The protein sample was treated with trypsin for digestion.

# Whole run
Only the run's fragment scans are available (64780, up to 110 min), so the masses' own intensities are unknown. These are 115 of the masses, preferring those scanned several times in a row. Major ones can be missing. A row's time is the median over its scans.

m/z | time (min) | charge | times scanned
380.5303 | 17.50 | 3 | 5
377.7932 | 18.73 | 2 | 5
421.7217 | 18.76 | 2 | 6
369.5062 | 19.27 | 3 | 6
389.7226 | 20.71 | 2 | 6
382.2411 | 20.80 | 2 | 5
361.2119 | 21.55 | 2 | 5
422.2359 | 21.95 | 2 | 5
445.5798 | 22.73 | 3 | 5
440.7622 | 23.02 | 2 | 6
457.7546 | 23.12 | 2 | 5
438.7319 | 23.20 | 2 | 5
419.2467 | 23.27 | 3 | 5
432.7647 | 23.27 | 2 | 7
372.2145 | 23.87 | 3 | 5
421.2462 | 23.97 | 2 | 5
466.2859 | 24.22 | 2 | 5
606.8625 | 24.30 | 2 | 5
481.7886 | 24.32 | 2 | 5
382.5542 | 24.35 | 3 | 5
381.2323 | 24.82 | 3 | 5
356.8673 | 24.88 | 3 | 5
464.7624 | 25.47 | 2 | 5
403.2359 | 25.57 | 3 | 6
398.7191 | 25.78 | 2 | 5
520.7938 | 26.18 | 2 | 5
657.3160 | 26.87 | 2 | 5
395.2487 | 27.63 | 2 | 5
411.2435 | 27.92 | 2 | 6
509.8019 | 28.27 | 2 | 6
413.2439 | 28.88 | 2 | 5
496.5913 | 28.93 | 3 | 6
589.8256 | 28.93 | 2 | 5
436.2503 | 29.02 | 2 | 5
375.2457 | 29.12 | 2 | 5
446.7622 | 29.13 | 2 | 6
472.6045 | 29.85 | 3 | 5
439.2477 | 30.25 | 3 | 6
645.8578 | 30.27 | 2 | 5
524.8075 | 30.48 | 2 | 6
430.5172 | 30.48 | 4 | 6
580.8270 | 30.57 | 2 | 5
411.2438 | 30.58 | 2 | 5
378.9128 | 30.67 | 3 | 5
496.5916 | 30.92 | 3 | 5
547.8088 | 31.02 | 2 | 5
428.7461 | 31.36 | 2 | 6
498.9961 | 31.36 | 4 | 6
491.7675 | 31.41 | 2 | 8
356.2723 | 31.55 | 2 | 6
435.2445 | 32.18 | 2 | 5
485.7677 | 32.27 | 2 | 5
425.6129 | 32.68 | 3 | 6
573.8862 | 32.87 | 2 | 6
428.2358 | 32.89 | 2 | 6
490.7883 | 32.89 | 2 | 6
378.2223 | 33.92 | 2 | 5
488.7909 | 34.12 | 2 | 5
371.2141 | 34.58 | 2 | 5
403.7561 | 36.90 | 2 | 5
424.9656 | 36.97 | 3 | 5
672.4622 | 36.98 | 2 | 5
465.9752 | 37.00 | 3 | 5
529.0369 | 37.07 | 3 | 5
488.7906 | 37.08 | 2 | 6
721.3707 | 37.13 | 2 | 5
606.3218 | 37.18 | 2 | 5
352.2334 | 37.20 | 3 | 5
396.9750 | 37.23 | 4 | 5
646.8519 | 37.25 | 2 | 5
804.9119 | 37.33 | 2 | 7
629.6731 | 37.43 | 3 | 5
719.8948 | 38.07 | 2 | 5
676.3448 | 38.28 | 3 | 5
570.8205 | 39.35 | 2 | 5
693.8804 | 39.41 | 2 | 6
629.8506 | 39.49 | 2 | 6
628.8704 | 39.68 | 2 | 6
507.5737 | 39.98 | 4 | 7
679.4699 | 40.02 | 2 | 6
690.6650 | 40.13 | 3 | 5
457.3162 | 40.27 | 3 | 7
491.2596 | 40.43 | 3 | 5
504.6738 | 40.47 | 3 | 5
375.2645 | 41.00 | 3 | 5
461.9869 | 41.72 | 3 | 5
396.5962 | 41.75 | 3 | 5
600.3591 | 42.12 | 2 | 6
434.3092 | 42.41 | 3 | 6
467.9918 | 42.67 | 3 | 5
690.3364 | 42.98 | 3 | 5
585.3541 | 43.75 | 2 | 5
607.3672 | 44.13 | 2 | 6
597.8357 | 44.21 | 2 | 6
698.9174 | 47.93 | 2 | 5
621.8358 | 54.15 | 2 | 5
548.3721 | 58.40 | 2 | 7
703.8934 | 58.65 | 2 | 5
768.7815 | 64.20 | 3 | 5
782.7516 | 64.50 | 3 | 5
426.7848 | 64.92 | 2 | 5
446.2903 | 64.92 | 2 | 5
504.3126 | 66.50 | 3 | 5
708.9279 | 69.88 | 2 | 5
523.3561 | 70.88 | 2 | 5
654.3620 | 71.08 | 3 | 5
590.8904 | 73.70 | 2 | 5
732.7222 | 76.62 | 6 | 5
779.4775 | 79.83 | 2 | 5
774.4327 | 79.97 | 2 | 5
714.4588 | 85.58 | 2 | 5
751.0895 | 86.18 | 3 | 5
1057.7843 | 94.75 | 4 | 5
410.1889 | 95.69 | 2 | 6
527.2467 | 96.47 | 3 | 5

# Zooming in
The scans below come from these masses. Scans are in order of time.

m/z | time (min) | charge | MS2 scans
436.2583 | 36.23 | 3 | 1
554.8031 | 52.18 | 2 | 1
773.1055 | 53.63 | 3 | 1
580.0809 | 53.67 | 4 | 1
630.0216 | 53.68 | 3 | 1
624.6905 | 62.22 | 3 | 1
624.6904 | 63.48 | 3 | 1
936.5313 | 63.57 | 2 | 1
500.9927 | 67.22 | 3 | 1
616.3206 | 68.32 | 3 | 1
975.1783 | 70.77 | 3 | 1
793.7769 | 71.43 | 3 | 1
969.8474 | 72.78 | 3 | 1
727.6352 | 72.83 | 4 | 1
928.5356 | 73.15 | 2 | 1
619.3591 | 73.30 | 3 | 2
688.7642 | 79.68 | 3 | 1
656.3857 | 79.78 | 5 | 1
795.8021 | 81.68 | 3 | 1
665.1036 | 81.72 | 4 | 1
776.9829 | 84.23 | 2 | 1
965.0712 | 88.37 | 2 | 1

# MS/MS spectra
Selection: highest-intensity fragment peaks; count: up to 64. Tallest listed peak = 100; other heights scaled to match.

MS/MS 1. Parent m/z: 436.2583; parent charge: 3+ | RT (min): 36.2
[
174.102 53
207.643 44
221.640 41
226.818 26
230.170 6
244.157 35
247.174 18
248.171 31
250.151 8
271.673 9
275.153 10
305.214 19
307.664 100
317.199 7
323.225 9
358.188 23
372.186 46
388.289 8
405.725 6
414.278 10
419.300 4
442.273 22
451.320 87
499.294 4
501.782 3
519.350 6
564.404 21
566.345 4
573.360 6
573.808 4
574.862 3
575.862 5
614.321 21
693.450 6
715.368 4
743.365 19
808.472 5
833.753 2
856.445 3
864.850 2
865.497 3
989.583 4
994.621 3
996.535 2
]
Matched peaks: intact tag = 305.214; y1 = 451.320; y2 = 564.404; b5 = 614.321; y3 = 693.450; a6 = 715.368; b6 = 743.365; b7 = 856.445
Top candidate: (ac)-M(ox)TPLLELK(tmtpro), strong, 90%

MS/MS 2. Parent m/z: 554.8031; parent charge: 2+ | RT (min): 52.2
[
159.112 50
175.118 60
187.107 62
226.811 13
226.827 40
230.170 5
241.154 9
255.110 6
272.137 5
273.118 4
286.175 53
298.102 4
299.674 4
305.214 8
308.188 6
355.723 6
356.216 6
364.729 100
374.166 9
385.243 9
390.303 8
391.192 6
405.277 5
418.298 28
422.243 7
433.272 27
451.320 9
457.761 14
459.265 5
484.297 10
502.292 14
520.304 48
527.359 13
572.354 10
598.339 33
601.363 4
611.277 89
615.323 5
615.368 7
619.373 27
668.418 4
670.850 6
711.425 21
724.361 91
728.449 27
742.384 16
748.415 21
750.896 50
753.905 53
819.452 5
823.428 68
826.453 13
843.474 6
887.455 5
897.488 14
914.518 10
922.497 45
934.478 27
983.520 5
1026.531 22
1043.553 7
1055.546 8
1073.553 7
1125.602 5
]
Matched peaks: none
Top candidate: no confident match
Part of the spectrum fits: (tmtpro)-QSVEADINGLRR (3+), giving y1 = 175.118; b2 = 520.304; y5 = 615.368; b3 = 619.373; y6 = 728.449; b4 = 748.415; b5 = 819.452; y7 = 843.474; y8 = 914.518; b6 = 934.478; y9 = 1043.553

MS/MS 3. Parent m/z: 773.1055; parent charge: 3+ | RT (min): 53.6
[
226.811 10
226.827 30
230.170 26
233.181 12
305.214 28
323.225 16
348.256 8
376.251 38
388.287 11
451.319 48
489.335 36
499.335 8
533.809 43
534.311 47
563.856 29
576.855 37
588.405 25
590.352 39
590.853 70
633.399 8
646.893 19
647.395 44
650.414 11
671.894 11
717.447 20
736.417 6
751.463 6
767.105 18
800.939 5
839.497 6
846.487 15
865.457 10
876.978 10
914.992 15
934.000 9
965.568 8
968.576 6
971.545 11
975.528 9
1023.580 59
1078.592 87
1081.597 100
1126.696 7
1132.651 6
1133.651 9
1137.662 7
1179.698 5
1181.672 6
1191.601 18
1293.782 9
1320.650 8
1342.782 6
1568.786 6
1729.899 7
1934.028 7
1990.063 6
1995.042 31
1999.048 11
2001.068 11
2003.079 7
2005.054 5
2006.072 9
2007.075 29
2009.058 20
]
Matched peaks: intact tag = 305.214; a1 = 348.256; b1 = 376.251; y1 = 451.319; b2 = 489.335; y3++ = 499.335; y4++ = 563.856; b3 = 588.405; y6++ = 671.894; b4 = 717.447; y7++ = 736.417; p-H2O+++ = 767.105; y8++ = 800.939; b5 = 846.487; y9++ = 865.457; b10++ = 876.978; y10++ = 914.992; b11++ = 934.000; b6 = 975.528; y4 = 1126.696; b8 = 1191.601; b9 = 1320.650; y6 = 1342.782; y9 = 1729.899
Top candidate: (tmtpro)-ALVEEETDEK(tmtpro)NK(tmtpro), very strong, 99%

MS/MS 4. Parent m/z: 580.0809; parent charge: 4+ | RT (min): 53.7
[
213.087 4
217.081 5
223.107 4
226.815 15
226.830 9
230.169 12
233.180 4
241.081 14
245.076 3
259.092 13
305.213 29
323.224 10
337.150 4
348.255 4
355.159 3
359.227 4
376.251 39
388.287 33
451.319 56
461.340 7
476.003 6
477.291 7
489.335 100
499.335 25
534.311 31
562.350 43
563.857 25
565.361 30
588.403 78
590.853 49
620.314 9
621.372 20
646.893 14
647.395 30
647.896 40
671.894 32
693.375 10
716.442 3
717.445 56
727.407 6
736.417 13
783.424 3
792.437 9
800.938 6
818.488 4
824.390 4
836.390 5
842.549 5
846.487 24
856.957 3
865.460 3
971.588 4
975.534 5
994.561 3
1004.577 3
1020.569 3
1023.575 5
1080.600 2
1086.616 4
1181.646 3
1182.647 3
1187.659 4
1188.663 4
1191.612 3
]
The same neutral mass as scan 3, at another charge and at about the same time. Recurring here: that scan's b8, y1, y3++, y4++, y6++, y7++, y8++ and y9++.
Matched peaks: TD internal = 217.081; EE-H2O internal = 241.081; DE internal = 245.076; EE internal = 259.092; intact tag = 305.213; a1 = 348.255; b1 = 376.251; y1 = 451.319; a2 = 461.340; b2 = 489.335; y3++ = 499.335; EK(tmtpro) internal = 562.350; y4++ = 563.857; y2 = 565.361; b3 = 588.403; y5++ = 621.372; y6++ = 671.894; b4 = 717.445; y7-H2O++ = 727.407; y7++ = 736.417; y8++ = 800.938; a5 = 818.488; b5 = 846.487; y9++ = 865.460; b6 = 975.534; b8 = 1191.612
Top candidate: (tmtpro)-ALVEEETDEK(tmtpro)NK(tmtpro), very strong, 99%
Looks chimeric with: (tmtpro)-TSEAVLTDYPNAR (3+), giving y5 = 620.314; b4 = 693.375; b5 = 792.437; y7 = 836.390

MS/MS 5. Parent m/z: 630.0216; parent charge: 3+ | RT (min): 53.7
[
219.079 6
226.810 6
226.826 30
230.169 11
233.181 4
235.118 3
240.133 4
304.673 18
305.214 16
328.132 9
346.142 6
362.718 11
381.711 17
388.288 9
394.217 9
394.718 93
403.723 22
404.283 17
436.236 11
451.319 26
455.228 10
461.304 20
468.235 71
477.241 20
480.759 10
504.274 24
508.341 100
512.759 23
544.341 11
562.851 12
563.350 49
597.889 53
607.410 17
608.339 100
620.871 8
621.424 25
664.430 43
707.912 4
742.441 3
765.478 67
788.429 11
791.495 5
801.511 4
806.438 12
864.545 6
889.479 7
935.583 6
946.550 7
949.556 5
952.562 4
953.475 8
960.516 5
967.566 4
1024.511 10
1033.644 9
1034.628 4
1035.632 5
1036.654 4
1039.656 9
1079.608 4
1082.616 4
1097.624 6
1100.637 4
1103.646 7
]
Matched peaks: intact tag = 305.214; M(ox)PT-H2O internal = 328.132; M(ox)PT internal = 346.142; b1 = 404.283; y1 = 451.319; b2 = 461.304; y2 = 508.341; b3-CH4SO = 544.341; y3 = 607.410; b3 = 608.339; y4 = 664.430; b5-CH4SO = 742.441; y5 = 765.478; b5-H2O = 788.429; b5 = 806.438; y6 = 864.545; b6-CH4SO = 889.479; y7 = 935.583; b6 = 953.475; b7-CH4SO = 960.516; b7 = 1024.511; y8 = 1082.616
Top candidate: (tmtpro)-VGM(ox)PTM(ox)AVTGVGK(tmtpro), very strong, 99%

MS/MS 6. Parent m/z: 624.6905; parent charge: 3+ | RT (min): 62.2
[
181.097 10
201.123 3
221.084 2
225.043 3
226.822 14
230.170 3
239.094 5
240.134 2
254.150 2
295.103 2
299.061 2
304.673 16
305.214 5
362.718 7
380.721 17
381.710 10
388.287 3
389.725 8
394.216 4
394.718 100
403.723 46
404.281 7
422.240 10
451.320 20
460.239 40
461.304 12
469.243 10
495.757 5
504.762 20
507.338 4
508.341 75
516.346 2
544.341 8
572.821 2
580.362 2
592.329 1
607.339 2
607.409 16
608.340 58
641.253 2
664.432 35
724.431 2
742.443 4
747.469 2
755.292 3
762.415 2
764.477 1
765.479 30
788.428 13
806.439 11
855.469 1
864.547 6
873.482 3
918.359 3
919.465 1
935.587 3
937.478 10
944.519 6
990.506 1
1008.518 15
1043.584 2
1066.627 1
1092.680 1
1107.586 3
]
Compared with scan 5, the neutral mass is about 15.99 Da lighter. The peaks in common include scan 5's b5, y1, y2, y3, y4, y5, y6 and y7. Shifted by that mass: that scan's b6 to 937.478, b7 to 1008.518, y8 to 1066.627.
Matched peaks: VT internal = 201.123; intact tag = 305.214; b1 = 404.281; y1 = 451.320; b2 = 461.304; y2 = 508.341; b3-CH4SO = 544.341; y3 = 607.409; b3 = 608.340; y4 = 664.432; b5-CH4SO = 742.443; y5-H2O = 747.469; y5 = 765.479; b5-H2O = 788.428; b5 = 806.439; y6 = 864.547; b6-CH4SO = 873.482; b6-H2O = 919.465; y7 = 935.587; b6 = 937.478; b7-CH4SO = 944.519; b7-H2O = 990.506; b7 = 1008.518; b8-CH4SO = 1043.584; y8 = 1066.627; b8 = 1107.586
Top candidate: (tmtpro)-VGM(ox)PTMAVTGVGK(tmtpro), very strong, 99%

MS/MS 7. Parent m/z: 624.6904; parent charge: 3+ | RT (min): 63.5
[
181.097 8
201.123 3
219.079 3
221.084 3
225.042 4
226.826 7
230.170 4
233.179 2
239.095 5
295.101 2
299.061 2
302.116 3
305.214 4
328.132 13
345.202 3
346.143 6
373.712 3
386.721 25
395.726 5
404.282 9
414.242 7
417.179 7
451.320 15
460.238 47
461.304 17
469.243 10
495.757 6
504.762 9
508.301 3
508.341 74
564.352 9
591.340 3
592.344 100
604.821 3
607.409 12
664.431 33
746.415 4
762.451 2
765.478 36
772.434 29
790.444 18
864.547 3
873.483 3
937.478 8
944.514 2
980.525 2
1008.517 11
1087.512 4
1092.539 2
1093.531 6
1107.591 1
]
The same precursor as scan 6. A modification may sit on another residue here, which would move the fragments between the two sites. Recurring here: that scan's b7, b8, y1, y2, y3, y4, y5 and y6.
Matched peaks: VT internal = 201.123; M(ox)A internal = 219.079; intact tag = 305.214; PTM(ox)-H2O internal = 328.132; PTM(ox) internal = 346.143; b1 = 404.282; PTM(ox)A internal = 417.179; y1 = 451.320; b2 = 461.304; y2 = 508.341; a3 = 564.352; b3 = 592.344; y3 = 607.409; y4 = 664.431; a5 = 762.451; y5 = 765.478; b5-H2O = 772.434; b5 = 790.444; y6 = 864.547; b6-CH4SO = 873.483; b6 = 937.478; b7-CH4SO = 944.514; a7 = 980.525; b7 = 1008.517; b8 = 1107.591
Top candidate: (tmtpro)-VGMPTM(ox)AVTGVGK(tmtpro), very strong, 99%

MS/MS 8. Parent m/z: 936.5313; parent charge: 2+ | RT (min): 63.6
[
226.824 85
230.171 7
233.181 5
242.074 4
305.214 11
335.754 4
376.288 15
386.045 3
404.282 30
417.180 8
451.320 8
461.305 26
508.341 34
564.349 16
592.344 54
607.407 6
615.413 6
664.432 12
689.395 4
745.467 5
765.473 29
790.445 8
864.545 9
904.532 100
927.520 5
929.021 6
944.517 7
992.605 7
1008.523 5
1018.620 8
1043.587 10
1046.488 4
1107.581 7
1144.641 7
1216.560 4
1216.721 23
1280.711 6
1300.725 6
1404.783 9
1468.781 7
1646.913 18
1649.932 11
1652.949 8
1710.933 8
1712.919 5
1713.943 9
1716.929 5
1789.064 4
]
The same neutral mass as scan 7, at another charge and at about the same time. Recurring here: that scan's b7, b8, y1, y2, y3, y4, y5 and y6.
Matched peaks: intact tag = 305.214; a1 = 376.288; b1 = 404.282; PTM(ox)A internal = 417.180; y1 = 451.320; b2 = 461.305; y2 = 508.341; a3 = 564.349; b3 = 592.344; y3 = 607.407; y4 = 664.432; b4 = 689.395; y5 = 765.473; b5 = 790.445; y6 = 864.545; p-CH4SO++ = 904.532; p-H2O++ = 927.520; b7-CH4SO = 944.517; b7 = 1008.523; y8-CH4SO = 1018.620; b8-CH4SO = 1043.587; b8 = 1107.581; b9-CH4SO = 1144.641; y10-CH4SO = 1216.721; y10 = 1280.711; b11-CH4SO = 1300.725; y12-CH4SO = 1404.783; y12 = 1468.781
Top candidate: (tmtpro)-VGMPTM(ox)AVTGVGK(tmtpro), very strong, 99%

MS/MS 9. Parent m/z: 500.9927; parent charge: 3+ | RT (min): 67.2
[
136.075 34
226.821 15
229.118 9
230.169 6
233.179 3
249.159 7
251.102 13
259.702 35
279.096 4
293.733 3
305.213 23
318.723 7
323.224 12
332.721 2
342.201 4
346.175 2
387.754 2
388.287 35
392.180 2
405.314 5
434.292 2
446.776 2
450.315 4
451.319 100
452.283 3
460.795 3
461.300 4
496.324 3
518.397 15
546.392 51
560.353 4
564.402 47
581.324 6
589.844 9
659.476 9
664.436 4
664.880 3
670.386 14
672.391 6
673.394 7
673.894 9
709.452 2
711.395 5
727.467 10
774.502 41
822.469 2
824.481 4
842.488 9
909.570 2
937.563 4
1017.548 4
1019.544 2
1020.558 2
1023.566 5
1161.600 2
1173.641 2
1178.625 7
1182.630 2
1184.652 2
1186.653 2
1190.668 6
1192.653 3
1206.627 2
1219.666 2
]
Matched peaks: imm Y = 136.075; LD internal = 229.118; DY-CO internal = 251.102; DY internal = 279.096; intact tag = 305.213; LLD internal = 342.201; b4++ = 387.754; LDY internal = 392.180; a1 = 405.314; y1-NH3 = 434.292; y1 = 451.319; a2 = 518.397; b2 = 546.392; y2 = 564.402; b3 = 659.476; y3-H2O = 709.452; y3 = 727.467; b4 = 774.502; y4-H2O = 824.481; y4 = 842.488; a5 = 909.570; b5 = 937.563
Top candidate: K(tmtpro)LLDYLK(tmtpro), weak, 50%; else K(tmtpro)IIDYIK(tmtpro), very weak, 25%
These differ only by I and L, which have the same mass.

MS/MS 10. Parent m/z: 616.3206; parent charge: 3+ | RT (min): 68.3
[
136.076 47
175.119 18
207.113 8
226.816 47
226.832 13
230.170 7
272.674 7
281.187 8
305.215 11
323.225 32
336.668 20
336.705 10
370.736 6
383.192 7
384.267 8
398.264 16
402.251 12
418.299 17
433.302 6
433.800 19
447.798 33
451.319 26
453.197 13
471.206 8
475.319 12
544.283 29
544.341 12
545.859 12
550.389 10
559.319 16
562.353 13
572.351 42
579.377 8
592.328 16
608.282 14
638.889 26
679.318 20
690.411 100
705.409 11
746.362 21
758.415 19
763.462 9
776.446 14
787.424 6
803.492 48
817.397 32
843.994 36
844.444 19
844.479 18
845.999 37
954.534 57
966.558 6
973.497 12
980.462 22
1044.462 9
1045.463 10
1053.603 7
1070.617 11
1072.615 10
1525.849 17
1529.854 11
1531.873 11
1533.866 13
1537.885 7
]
Matched peaks: imm Y = 136.076; y1 = 175.119; intact tag = 305.215; b1 = 418.299; b2 = 475.319; y5-CH4SO = 544.283; b3-H2O = 544.341; b3 = 562.353; y5 = 608.282; y6 = 679.318; b4 = 690.411; y7-CH4SO = 746.362; b5 = 803.492; y8-CH4SO = 817.397; b6 = 966.558; y9-CH4SO = 980.462; y9 = 1044.462; y9 M+1 = 1045.463
Top candidate: (tmtpro)-LGSQIYAMAGM(ox)QTR, very strong, 99%

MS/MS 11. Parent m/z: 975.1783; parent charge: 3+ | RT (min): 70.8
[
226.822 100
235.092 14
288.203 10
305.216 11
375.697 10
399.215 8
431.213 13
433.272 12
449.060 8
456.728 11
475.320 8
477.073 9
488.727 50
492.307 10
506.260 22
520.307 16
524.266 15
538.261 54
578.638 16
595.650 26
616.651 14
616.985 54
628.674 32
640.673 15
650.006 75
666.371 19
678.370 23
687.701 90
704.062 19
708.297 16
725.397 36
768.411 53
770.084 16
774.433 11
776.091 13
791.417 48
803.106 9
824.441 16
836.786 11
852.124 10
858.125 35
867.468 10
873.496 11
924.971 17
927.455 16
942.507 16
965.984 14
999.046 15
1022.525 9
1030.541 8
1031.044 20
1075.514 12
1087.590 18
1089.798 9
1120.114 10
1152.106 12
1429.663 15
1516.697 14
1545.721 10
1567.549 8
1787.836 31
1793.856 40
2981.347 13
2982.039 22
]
Matched peaks: y2 = 235.092; intact tag = 305.216; b5++ = 431.213; b6++ = 488.727; b7++ = 538.261; b10++ = 867.468; b11++ = 924.971; b12-NH3++ = 965.984; b13-NH3++ = 1022.525; b13++ = 1031.044; b7 = 1075.514; b14++ = 1087.590; b15++ = 1152.106
Top candidate: (tmtpro)-SGM(ox)HQDVPK(tmtpro)EDVIIESVTVSE, strong, 90%

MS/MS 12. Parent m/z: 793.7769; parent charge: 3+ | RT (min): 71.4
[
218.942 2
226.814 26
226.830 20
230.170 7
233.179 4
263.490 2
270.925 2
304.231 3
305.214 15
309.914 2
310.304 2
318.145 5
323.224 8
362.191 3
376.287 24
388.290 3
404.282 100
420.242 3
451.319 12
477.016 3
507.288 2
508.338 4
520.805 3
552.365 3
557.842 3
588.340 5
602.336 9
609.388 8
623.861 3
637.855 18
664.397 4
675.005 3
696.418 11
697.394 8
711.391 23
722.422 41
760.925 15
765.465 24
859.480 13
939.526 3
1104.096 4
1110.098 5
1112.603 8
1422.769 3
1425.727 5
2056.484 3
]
Matched peaks: intact tag = 305.214; b1 = 420.242; y1 = 451.319; b4++ = 520.805; y2 = 552.365; b5++ = 602.336; y3 = 609.388; b6++ = 637.855; y4 = 696.418; b7++ = 711.391; b8++ = 760.925; y5 = 859.480
Top candidate: (tmtpro)-DK(tmtpro)GMYAFVYSGTK(tmtpro), very strong, 99%

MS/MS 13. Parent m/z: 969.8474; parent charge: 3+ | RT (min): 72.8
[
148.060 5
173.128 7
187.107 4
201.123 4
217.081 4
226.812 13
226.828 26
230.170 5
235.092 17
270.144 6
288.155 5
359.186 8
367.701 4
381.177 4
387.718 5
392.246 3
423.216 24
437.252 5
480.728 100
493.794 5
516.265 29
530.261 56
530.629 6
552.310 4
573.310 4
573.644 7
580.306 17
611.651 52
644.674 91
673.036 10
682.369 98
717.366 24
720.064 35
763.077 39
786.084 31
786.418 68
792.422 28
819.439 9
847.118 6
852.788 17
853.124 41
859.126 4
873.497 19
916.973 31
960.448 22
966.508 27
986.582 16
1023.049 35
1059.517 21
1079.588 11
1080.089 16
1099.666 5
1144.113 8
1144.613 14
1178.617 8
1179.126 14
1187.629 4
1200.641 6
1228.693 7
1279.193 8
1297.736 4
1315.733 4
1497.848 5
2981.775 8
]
Against scan 11, this peptide measures about 15.99 Da lighter. Shared peaks include that scan's y2. Moved by the same mass, divided by the ion's charge: scan 11's b5++ to 423.216, b6++ to 480.728, b7 to 1059.517, b7++ to 530.261, b11++ to 916.973.
Matched peaks: y1 = 148.060; VT-CO internal = 173.128; SV internal = 187.107; VT internal = 201.123; y2-H2O = 217.081; y2 = 235.092; SVT-H2O internal = 270.144; SVT internal = 288.155; b4++ = 359.186; b1 = 392.246; b5++ = 423.216; b6++ = 480.728; y5-H2O = 516.265; b7++ = 530.261; a3 = 552.310; b3 = 580.306; b4 = 717.366; PK(tmtpro)EDV internal = 873.497; b11++ = 916.973; b6 = 960.448; b12++ = 966.508; PK(tmtpro)EDVI internal = 986.582; b13++ = 1023.049; b7 = 1059.517; b14++ = 1079.588; b14++ M+1 = 1080.089; b15++ = 1144.113; b15++ M+1 = 1144.613; b16-H2O++ = 1178.617; b16-NH3++ = 1179.126; b16++ = 1187.629
Top candidate: (tmtpro)-SGMHQDVPK(tmtpro)EDVIIESVTVSE, very strong, 99%

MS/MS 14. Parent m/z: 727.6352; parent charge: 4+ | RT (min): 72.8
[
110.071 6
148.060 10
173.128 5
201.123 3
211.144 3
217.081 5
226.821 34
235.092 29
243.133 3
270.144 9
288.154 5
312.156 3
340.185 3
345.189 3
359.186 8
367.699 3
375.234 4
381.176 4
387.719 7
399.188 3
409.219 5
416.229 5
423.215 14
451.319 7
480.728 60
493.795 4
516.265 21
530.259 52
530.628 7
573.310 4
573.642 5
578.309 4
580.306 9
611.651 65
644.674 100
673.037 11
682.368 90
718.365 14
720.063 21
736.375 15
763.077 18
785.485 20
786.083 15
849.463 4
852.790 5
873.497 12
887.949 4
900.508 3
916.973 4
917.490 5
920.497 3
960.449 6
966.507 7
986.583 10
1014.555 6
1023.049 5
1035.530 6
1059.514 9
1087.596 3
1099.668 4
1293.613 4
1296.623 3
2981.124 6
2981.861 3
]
The same neutral mass as scan 13, in a different charge state and at about the same time. The peaks in common include scan 13's b6++, b7, b7++, b11++, b12++, b13++, y1 and y2.
Matched peaks: imm H = 110.071; y1 = 148.060; VT-CO internal = 173.128; VT internal = 201.123; y2-H2O = 217.081; y2 = 235.092; IE internal = 243.133; SVT-H2O internal = 270.144; SVT internal = 288.154; DVP internal = 312.156; b4++ = 359.186; b5++ = 423.215; b6++ = 480.728; y5-H2O = 516.265; b7++ = 530.259; b10+++ = 573.310; b10+++ M+1 = 573.642; b3 = 580.306; b11+++ = 611.651; b12+++ = 644.674; b13+++ = 682.368; b14+++ = 720.063; b15+++ = 763.077; PK(tmtpro)EDV internal = 873.497; b11++ = 916.973; b6 = 960.449; b12++ = 966.507; PK(tmtpro)EDVI internal = 986.583; b13++ = 1023.049; b7 = 1059.514
Top candidate: (tmtpro)-SGMHQDVPK(tmtpro)EDVIIESVTVSE, very strong, 99%
Looks chimeric with: (tmtpro)-SADASLADMNDPSLITVR (3+), giving y3 = 375.234; b3 = 578.309; b5 = 736.375; y7 = 785.485; b6 = 849.463; y8 = 900.508; b7 = 920.497; y9 = 1014.555; b8 = 1035.530

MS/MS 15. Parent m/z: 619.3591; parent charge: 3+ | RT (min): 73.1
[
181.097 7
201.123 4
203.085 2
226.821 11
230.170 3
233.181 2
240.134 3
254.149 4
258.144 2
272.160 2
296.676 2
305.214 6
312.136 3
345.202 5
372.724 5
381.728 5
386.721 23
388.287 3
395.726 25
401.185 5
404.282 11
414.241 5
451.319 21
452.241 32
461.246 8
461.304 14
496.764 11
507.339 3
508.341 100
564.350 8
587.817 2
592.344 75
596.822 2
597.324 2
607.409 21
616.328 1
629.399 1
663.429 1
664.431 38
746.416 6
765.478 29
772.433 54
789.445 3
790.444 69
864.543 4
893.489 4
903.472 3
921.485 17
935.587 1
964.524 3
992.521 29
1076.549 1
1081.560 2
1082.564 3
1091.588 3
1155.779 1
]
Compared with scan 8, the neutral mass is about 15.99 Da lighter. Recurring here: that scan's b3, b5, y1, y2, y3, y4, y5 and y6. Moved by the same mass: that scan's b7 to 992.521, b8 to 1091.588.
Matched peaks: VT internal = 201.123; MA internal = 203.085; VTG-H2O internal = 240.134; AVT-H2O internal = 254.149; VTG internal = 258.144; AVT internal = 272.160; intact tag = 305.214; PTMA internal = 401.185; b1 = 404.282; y1 = 451.319; b2 = 461.304; y2 = 508.341; a3 = 564.350; b3 = 592.344; y3 = 607.409; y4 = 664.431; y5 = 765.478; b5-H2O = 772.433; b5 = 790.444; y6 = 864.543; a6 = 893.489; b6-H2O = 903.472; b6 = 921.485; y7 = 935.587; a7 = 964.524; b7 = 992.521; b8 = 1091.588
Top candidate: (tmtpro)-VGMPTMAVTGVGK(tmtpro), very strong, 99%

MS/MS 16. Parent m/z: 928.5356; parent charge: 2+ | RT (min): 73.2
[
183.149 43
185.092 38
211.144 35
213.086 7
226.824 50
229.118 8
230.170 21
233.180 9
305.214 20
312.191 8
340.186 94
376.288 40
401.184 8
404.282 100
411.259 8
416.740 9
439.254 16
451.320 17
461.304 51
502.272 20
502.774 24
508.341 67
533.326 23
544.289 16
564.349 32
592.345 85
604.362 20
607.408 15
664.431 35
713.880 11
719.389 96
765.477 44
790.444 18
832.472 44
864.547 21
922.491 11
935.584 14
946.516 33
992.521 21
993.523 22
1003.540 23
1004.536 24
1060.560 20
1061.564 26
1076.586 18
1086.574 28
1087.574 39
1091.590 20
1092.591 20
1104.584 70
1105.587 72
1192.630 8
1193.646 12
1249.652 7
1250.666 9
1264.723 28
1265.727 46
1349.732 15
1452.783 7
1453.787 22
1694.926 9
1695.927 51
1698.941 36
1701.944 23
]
Same neutral mass as scan 15, in a different charge state and at about the same time. Shared peaks include that scan's b8, y1, y2, y3, y4, y5, y6 and y7.
Matched peaks: intact tag = 305.214; a1 = 376.288; PTMA internal = 401.184; b1 = 404.282; y1 = 451.320; b2 = 461.304; y2 = 508.341; a3 = 564.349; b3 = 592.345; y3 = 607.408; y4 = 664.431; y5 = 765.477; b5 = 790.444; y6 = 864.547; y7 = 935.584; b7 = 992.521; b7 M+1 = 993.523; b8 = 1091.590; b8 M+1 = 1092.591; b9 = 1192.630; b10 = 1249.652; b10 M+1 = 1250.666; y10 = 1264.723; y12 = 1452.783
Top candidate: (tmtpro)-VGMPTMAVTGVGK(tmtpro), very strong, 99%

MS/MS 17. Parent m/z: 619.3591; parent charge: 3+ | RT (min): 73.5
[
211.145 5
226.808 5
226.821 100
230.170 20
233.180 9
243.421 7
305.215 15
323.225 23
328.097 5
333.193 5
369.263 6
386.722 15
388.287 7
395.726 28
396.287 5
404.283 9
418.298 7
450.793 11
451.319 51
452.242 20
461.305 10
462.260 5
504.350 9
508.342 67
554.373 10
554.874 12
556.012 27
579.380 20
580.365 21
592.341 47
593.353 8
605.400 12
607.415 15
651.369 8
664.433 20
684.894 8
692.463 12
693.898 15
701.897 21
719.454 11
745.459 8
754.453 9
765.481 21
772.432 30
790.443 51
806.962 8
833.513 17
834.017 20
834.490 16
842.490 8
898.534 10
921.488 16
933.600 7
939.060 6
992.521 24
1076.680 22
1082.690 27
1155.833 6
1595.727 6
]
Same precursor as scan 15 and at about the same time. The peaks in common include scan 15's b5, b6, b7, y1, y2, y3, y4 and y5.
Matched peaks: intact tag = 305.215; b1 = 404.283; y1 = 451.319; b2 = 461.305; y2 = 508.342; b3 = 592.341; y3 = 607.415; y4 = 664.433; y5 = 765.481; b5-H2O = 772.432; b5 = 790.443; b6 = 921.488; b7 = 992.521
Top candidate: (tmtpro)-VGMPTMAVTGVGK(tmtpro), very strong, 99%

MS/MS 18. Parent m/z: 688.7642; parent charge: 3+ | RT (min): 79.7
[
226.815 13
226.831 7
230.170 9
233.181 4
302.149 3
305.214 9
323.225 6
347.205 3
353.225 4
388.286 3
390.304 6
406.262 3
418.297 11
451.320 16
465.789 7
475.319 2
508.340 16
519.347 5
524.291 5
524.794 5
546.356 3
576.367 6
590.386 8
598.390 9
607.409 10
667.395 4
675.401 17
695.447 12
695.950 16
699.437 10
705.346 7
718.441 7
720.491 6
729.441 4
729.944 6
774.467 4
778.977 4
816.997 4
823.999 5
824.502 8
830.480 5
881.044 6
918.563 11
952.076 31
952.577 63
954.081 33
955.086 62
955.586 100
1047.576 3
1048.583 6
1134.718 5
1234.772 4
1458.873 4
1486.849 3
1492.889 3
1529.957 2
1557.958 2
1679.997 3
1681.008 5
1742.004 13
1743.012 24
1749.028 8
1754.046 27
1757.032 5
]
Matched peaks: intact tag = 305.214; a1 = 390.304; b1 = 418.297; y1 = 451.320; b6++ = 465.789; b2 = 475.319; y2 = 508.340; b3 = 546.356; y3-NH3 = 590.386; y3 = 607.409; b4 = 675.401; y10++ = 695.447; y10++ M+1 = 695.950; y4 = 720.491; b11++ = 729.441; b11++ M+1 = 729.944; b5 = 774.467; b12++ = 778.977; y13++ = 823.999; y13++ M+1 = 824.502; y8 = 1134.718
Top candidate: (tmtpro)-IGAEVRPGFILVGK(tmtpro), very strong, 99%
Looks chimeric with: (tmtpro)-TLAQTGNGWMTFK(tmtpro) (3+), giving b2 = 519.347; y2 = 598.390; y3 = 699.437; b4 = 718.441; y4 = 830.480; b8 = 1047.576

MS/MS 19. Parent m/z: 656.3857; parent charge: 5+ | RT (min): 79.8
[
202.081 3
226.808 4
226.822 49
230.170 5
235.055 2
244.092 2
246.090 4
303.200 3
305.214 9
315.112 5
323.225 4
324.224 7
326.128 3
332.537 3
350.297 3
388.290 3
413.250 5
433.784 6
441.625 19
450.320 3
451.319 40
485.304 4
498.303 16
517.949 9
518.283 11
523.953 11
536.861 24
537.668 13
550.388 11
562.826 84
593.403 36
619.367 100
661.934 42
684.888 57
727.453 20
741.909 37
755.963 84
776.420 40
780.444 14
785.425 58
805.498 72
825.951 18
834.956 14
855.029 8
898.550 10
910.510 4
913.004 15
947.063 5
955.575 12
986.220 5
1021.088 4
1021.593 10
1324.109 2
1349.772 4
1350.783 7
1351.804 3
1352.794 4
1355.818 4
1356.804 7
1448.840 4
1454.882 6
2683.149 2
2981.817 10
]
Matched peaks: NS internal = 202.081; MN internal = 246.090; intact tag = 305.214; GMH internal = 326.128; b2++ = 433.784; y9+++ = 441.625; y1 = 451.319; y10+++ = 485.304; b3++ = 498.303; y7++ = 536.861; y2 = 550.388; b4++ = 562.826; y8++ = 593.403; b5++ = 619.367; y9++ = 661.934; b6++ = 684.888; y10++ = 727.453; b7++ = 741.909; y11++ = 755.963; b8-H2O++ = 776.420; b8++ = 785.425; y12++ = 805.498; b9-H2O++ = 825.951; b9++ = 834.956; y13++ = 855.029; y14++ = 898.550; b11++ = 913.004; y15-NH3++ = 947.063; y15++ = 955.575; y16++ = 1021.088; y16++ M+1 = 1021.593
Top candidate: (tmtpro)-EK(tmtpro)EEIMNSVVGMHLGRPVLVK(tmtpro), very strong, 99%

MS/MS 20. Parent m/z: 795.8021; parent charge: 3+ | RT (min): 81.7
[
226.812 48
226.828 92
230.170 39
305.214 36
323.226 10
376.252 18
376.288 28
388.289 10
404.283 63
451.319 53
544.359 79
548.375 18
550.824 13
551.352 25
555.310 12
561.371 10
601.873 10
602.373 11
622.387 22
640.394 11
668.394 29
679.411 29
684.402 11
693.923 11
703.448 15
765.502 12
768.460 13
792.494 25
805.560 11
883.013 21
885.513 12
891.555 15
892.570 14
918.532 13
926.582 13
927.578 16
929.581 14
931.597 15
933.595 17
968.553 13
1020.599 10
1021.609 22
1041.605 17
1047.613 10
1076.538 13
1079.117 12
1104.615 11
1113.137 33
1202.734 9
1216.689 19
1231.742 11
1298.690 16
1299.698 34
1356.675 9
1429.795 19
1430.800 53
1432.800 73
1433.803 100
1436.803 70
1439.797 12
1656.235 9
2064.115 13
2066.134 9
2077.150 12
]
Matched peaks: intact tag = 305.214; a1 = 376.288; b1 = 404.283; y1 = 451.319; y4++ = 544.359; b2 = 551.352; y5++ = 601.873; y5++ M+1 = 602.373; b3 = 622.387; b4 = 679.411; b5 = 792.494; b6 = 891.555; b7 = 1020.599; y5 = 1202.734; b9 = 1298.690
Top candidate: (tmtpro)-VFAGIVEYN(deam)GFK(tmtpro)K(tmtpro), strong, 90%

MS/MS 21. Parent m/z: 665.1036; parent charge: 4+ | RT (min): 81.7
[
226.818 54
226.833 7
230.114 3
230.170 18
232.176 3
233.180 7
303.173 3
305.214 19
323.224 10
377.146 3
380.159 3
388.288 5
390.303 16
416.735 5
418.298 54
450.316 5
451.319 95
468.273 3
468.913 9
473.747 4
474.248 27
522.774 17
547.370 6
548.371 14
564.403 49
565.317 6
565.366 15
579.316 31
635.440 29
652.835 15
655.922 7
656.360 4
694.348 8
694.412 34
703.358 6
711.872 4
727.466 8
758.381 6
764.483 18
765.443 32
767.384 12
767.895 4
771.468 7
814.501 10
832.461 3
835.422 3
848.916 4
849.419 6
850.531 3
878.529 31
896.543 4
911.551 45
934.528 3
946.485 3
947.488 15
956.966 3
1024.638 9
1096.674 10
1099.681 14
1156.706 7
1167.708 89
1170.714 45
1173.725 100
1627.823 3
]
Matched peaks: b2++ = 303.173; intact tag = 305.214; M(ox)TQ internal = 377.146; b4++ = 416.735; y1 = 451.319; b1 = 468.273; b5++ = 474.248; b6++ = 522.774; y2 = 564.403; b7++ = 579.316; b8++ = 652.835; b9-H2O++ = 694.348; b9++ = 703.358; y3 = 727.466; b10-H2O++ = 758.381; b10++ = 767.384; y4 = 814.501; b4 = 832.461; b11++ = 848.916; b11++ M+1 = 849.419; b5 = 947.488; b13-H2O++ = 956.966
Top candidate: (tmtpro)-YHLNDPIM(ox)TQYFSYLK(tmtpro), very strong, 99%

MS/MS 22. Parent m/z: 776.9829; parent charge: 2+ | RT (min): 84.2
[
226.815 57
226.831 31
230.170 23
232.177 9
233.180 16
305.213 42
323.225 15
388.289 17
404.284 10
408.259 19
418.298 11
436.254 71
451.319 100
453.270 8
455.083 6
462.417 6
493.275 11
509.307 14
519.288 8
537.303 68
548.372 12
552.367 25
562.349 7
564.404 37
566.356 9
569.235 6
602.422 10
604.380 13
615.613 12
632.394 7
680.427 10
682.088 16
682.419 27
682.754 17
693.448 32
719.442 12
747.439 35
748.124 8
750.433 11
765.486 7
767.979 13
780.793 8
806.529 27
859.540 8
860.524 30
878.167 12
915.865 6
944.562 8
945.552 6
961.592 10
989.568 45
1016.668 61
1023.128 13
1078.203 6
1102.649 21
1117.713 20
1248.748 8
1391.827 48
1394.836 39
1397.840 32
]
Relative to scan 1, the neutral mass is about 246.20 Da heavier. The peaks in common include scan 1's y1, y2 and y3. Shifted by that mass: scan 1's b5 to 860.524, b6 to 989.568, b7 to 1102.649.
Matched peaks: intact tag = 305.213; a1 = 408.259; b1 = 436.254; y1 = 451.319; PLLE internal = 453.270; a2 = 509.307; b2-H2O = 519.288; b2 = 537.303; y2 = 564.404; PLLEL internal = 566.356; y3 = 693.448; a4 = 719.442; b4 = 747.439; p-H2O++ = 767.979; y4 = 806.529; b5 = 860.524; b6 = 989.568; y6 = 1016.668; b7 = 1102.649; y7 = 1117.713
Top candidate: (tmtpro)-MTPLLELK(tmtpro), very strong, 99%

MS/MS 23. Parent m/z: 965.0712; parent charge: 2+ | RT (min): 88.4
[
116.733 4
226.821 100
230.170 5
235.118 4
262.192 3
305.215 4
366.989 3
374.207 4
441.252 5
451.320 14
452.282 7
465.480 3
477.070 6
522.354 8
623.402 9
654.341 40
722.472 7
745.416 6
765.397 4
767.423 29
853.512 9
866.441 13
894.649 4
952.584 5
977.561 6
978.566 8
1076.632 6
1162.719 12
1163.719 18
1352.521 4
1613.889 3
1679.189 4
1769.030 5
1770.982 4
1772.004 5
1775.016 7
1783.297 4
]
Matched peaks: intact tag = 305.215; PIVM internal = 441.252; y1 = 451.320; b1 = 452.282; y2 = 522.354; y3 = 623.402; b3 = 654.341; y4 = 722.472; b4 = 767.423; y5 = 853.512; y6 = 952.584; b6 = 977.561; b7 = 1076.632; y8 = 1162.719
Top candidate: (tmtpro)-FSDIPIVMVTAK(tmtpro), very strong, 99%

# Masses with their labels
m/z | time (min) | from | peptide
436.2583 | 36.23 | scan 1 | (ac)-M(ox)TPLLELK(tmtpro)
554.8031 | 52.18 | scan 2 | unlabelled
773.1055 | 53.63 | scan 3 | (tmtpro)-ALVEEETDEK(tmtpro)NK(tmtpro)
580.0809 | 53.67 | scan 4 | (tmtpro)-ALVEEETDEK(tmtpro)NK(tmtpro)
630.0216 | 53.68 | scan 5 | (tmtpro)-VGM(ox)PTM(ox)AVTGVGK(tmtpro)
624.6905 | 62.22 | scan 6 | (tmtpro)-VGM(ox)PTMAVTGVGK(tmtpro)
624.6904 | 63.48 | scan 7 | (tmtpro)-VGMPTM(ox)AVTGVGK(tmtpro)
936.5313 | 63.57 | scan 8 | (tmtpro)-VGMPTM(ox)AVTGVGK(tmtpro)
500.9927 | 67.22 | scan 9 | K(tmtpro)LLDYLK(tmtpro) (uncertain)
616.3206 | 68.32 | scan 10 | (tmtpro)-LGSQIYAMAGM(ox)QTR
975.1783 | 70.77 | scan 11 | (tmtpro)-SGM(ox)HQDVPK(tmtpro)EDVIIESVTVSE
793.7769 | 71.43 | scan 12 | (tmtpro)-DK(tmtpro)GMYAFVYSGTK(tmtpro)
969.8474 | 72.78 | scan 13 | (tmtpro)-SGMHQDVPK(tmtpro)EDVIIESVTVSE
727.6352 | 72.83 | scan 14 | (tmtpro)-SGMHQDVPK(tmtpro)EDVIIESVTVSE
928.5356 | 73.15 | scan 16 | (tmtpro)-VGMPTMAVTGVGK(tmtpro)
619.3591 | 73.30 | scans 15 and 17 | (tmtpro)-VGMPTMAVTGVGK(tmtpro)
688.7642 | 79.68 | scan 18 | (tmtpro)-IGAEVRPGFILVGK(tmtpro)
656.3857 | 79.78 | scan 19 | (tmtpro)-EK(tmtpro)EEIMNSVVGMHLGRPVLVK(tmtpro)
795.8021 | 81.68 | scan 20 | (tmtpro)-VFAGIVEYN(deam)GFK(tmtpro)K(tmtpro)
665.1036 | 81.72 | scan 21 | (tmtpro)-YHLNDPIM(ox)TQYFSYLK(tmtpro)
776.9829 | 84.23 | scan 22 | (tmtpro)-MTPLLELK(tmtpro)
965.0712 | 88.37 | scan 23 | (tmtpro)-FSDIPIVMVTAK(tmtpro)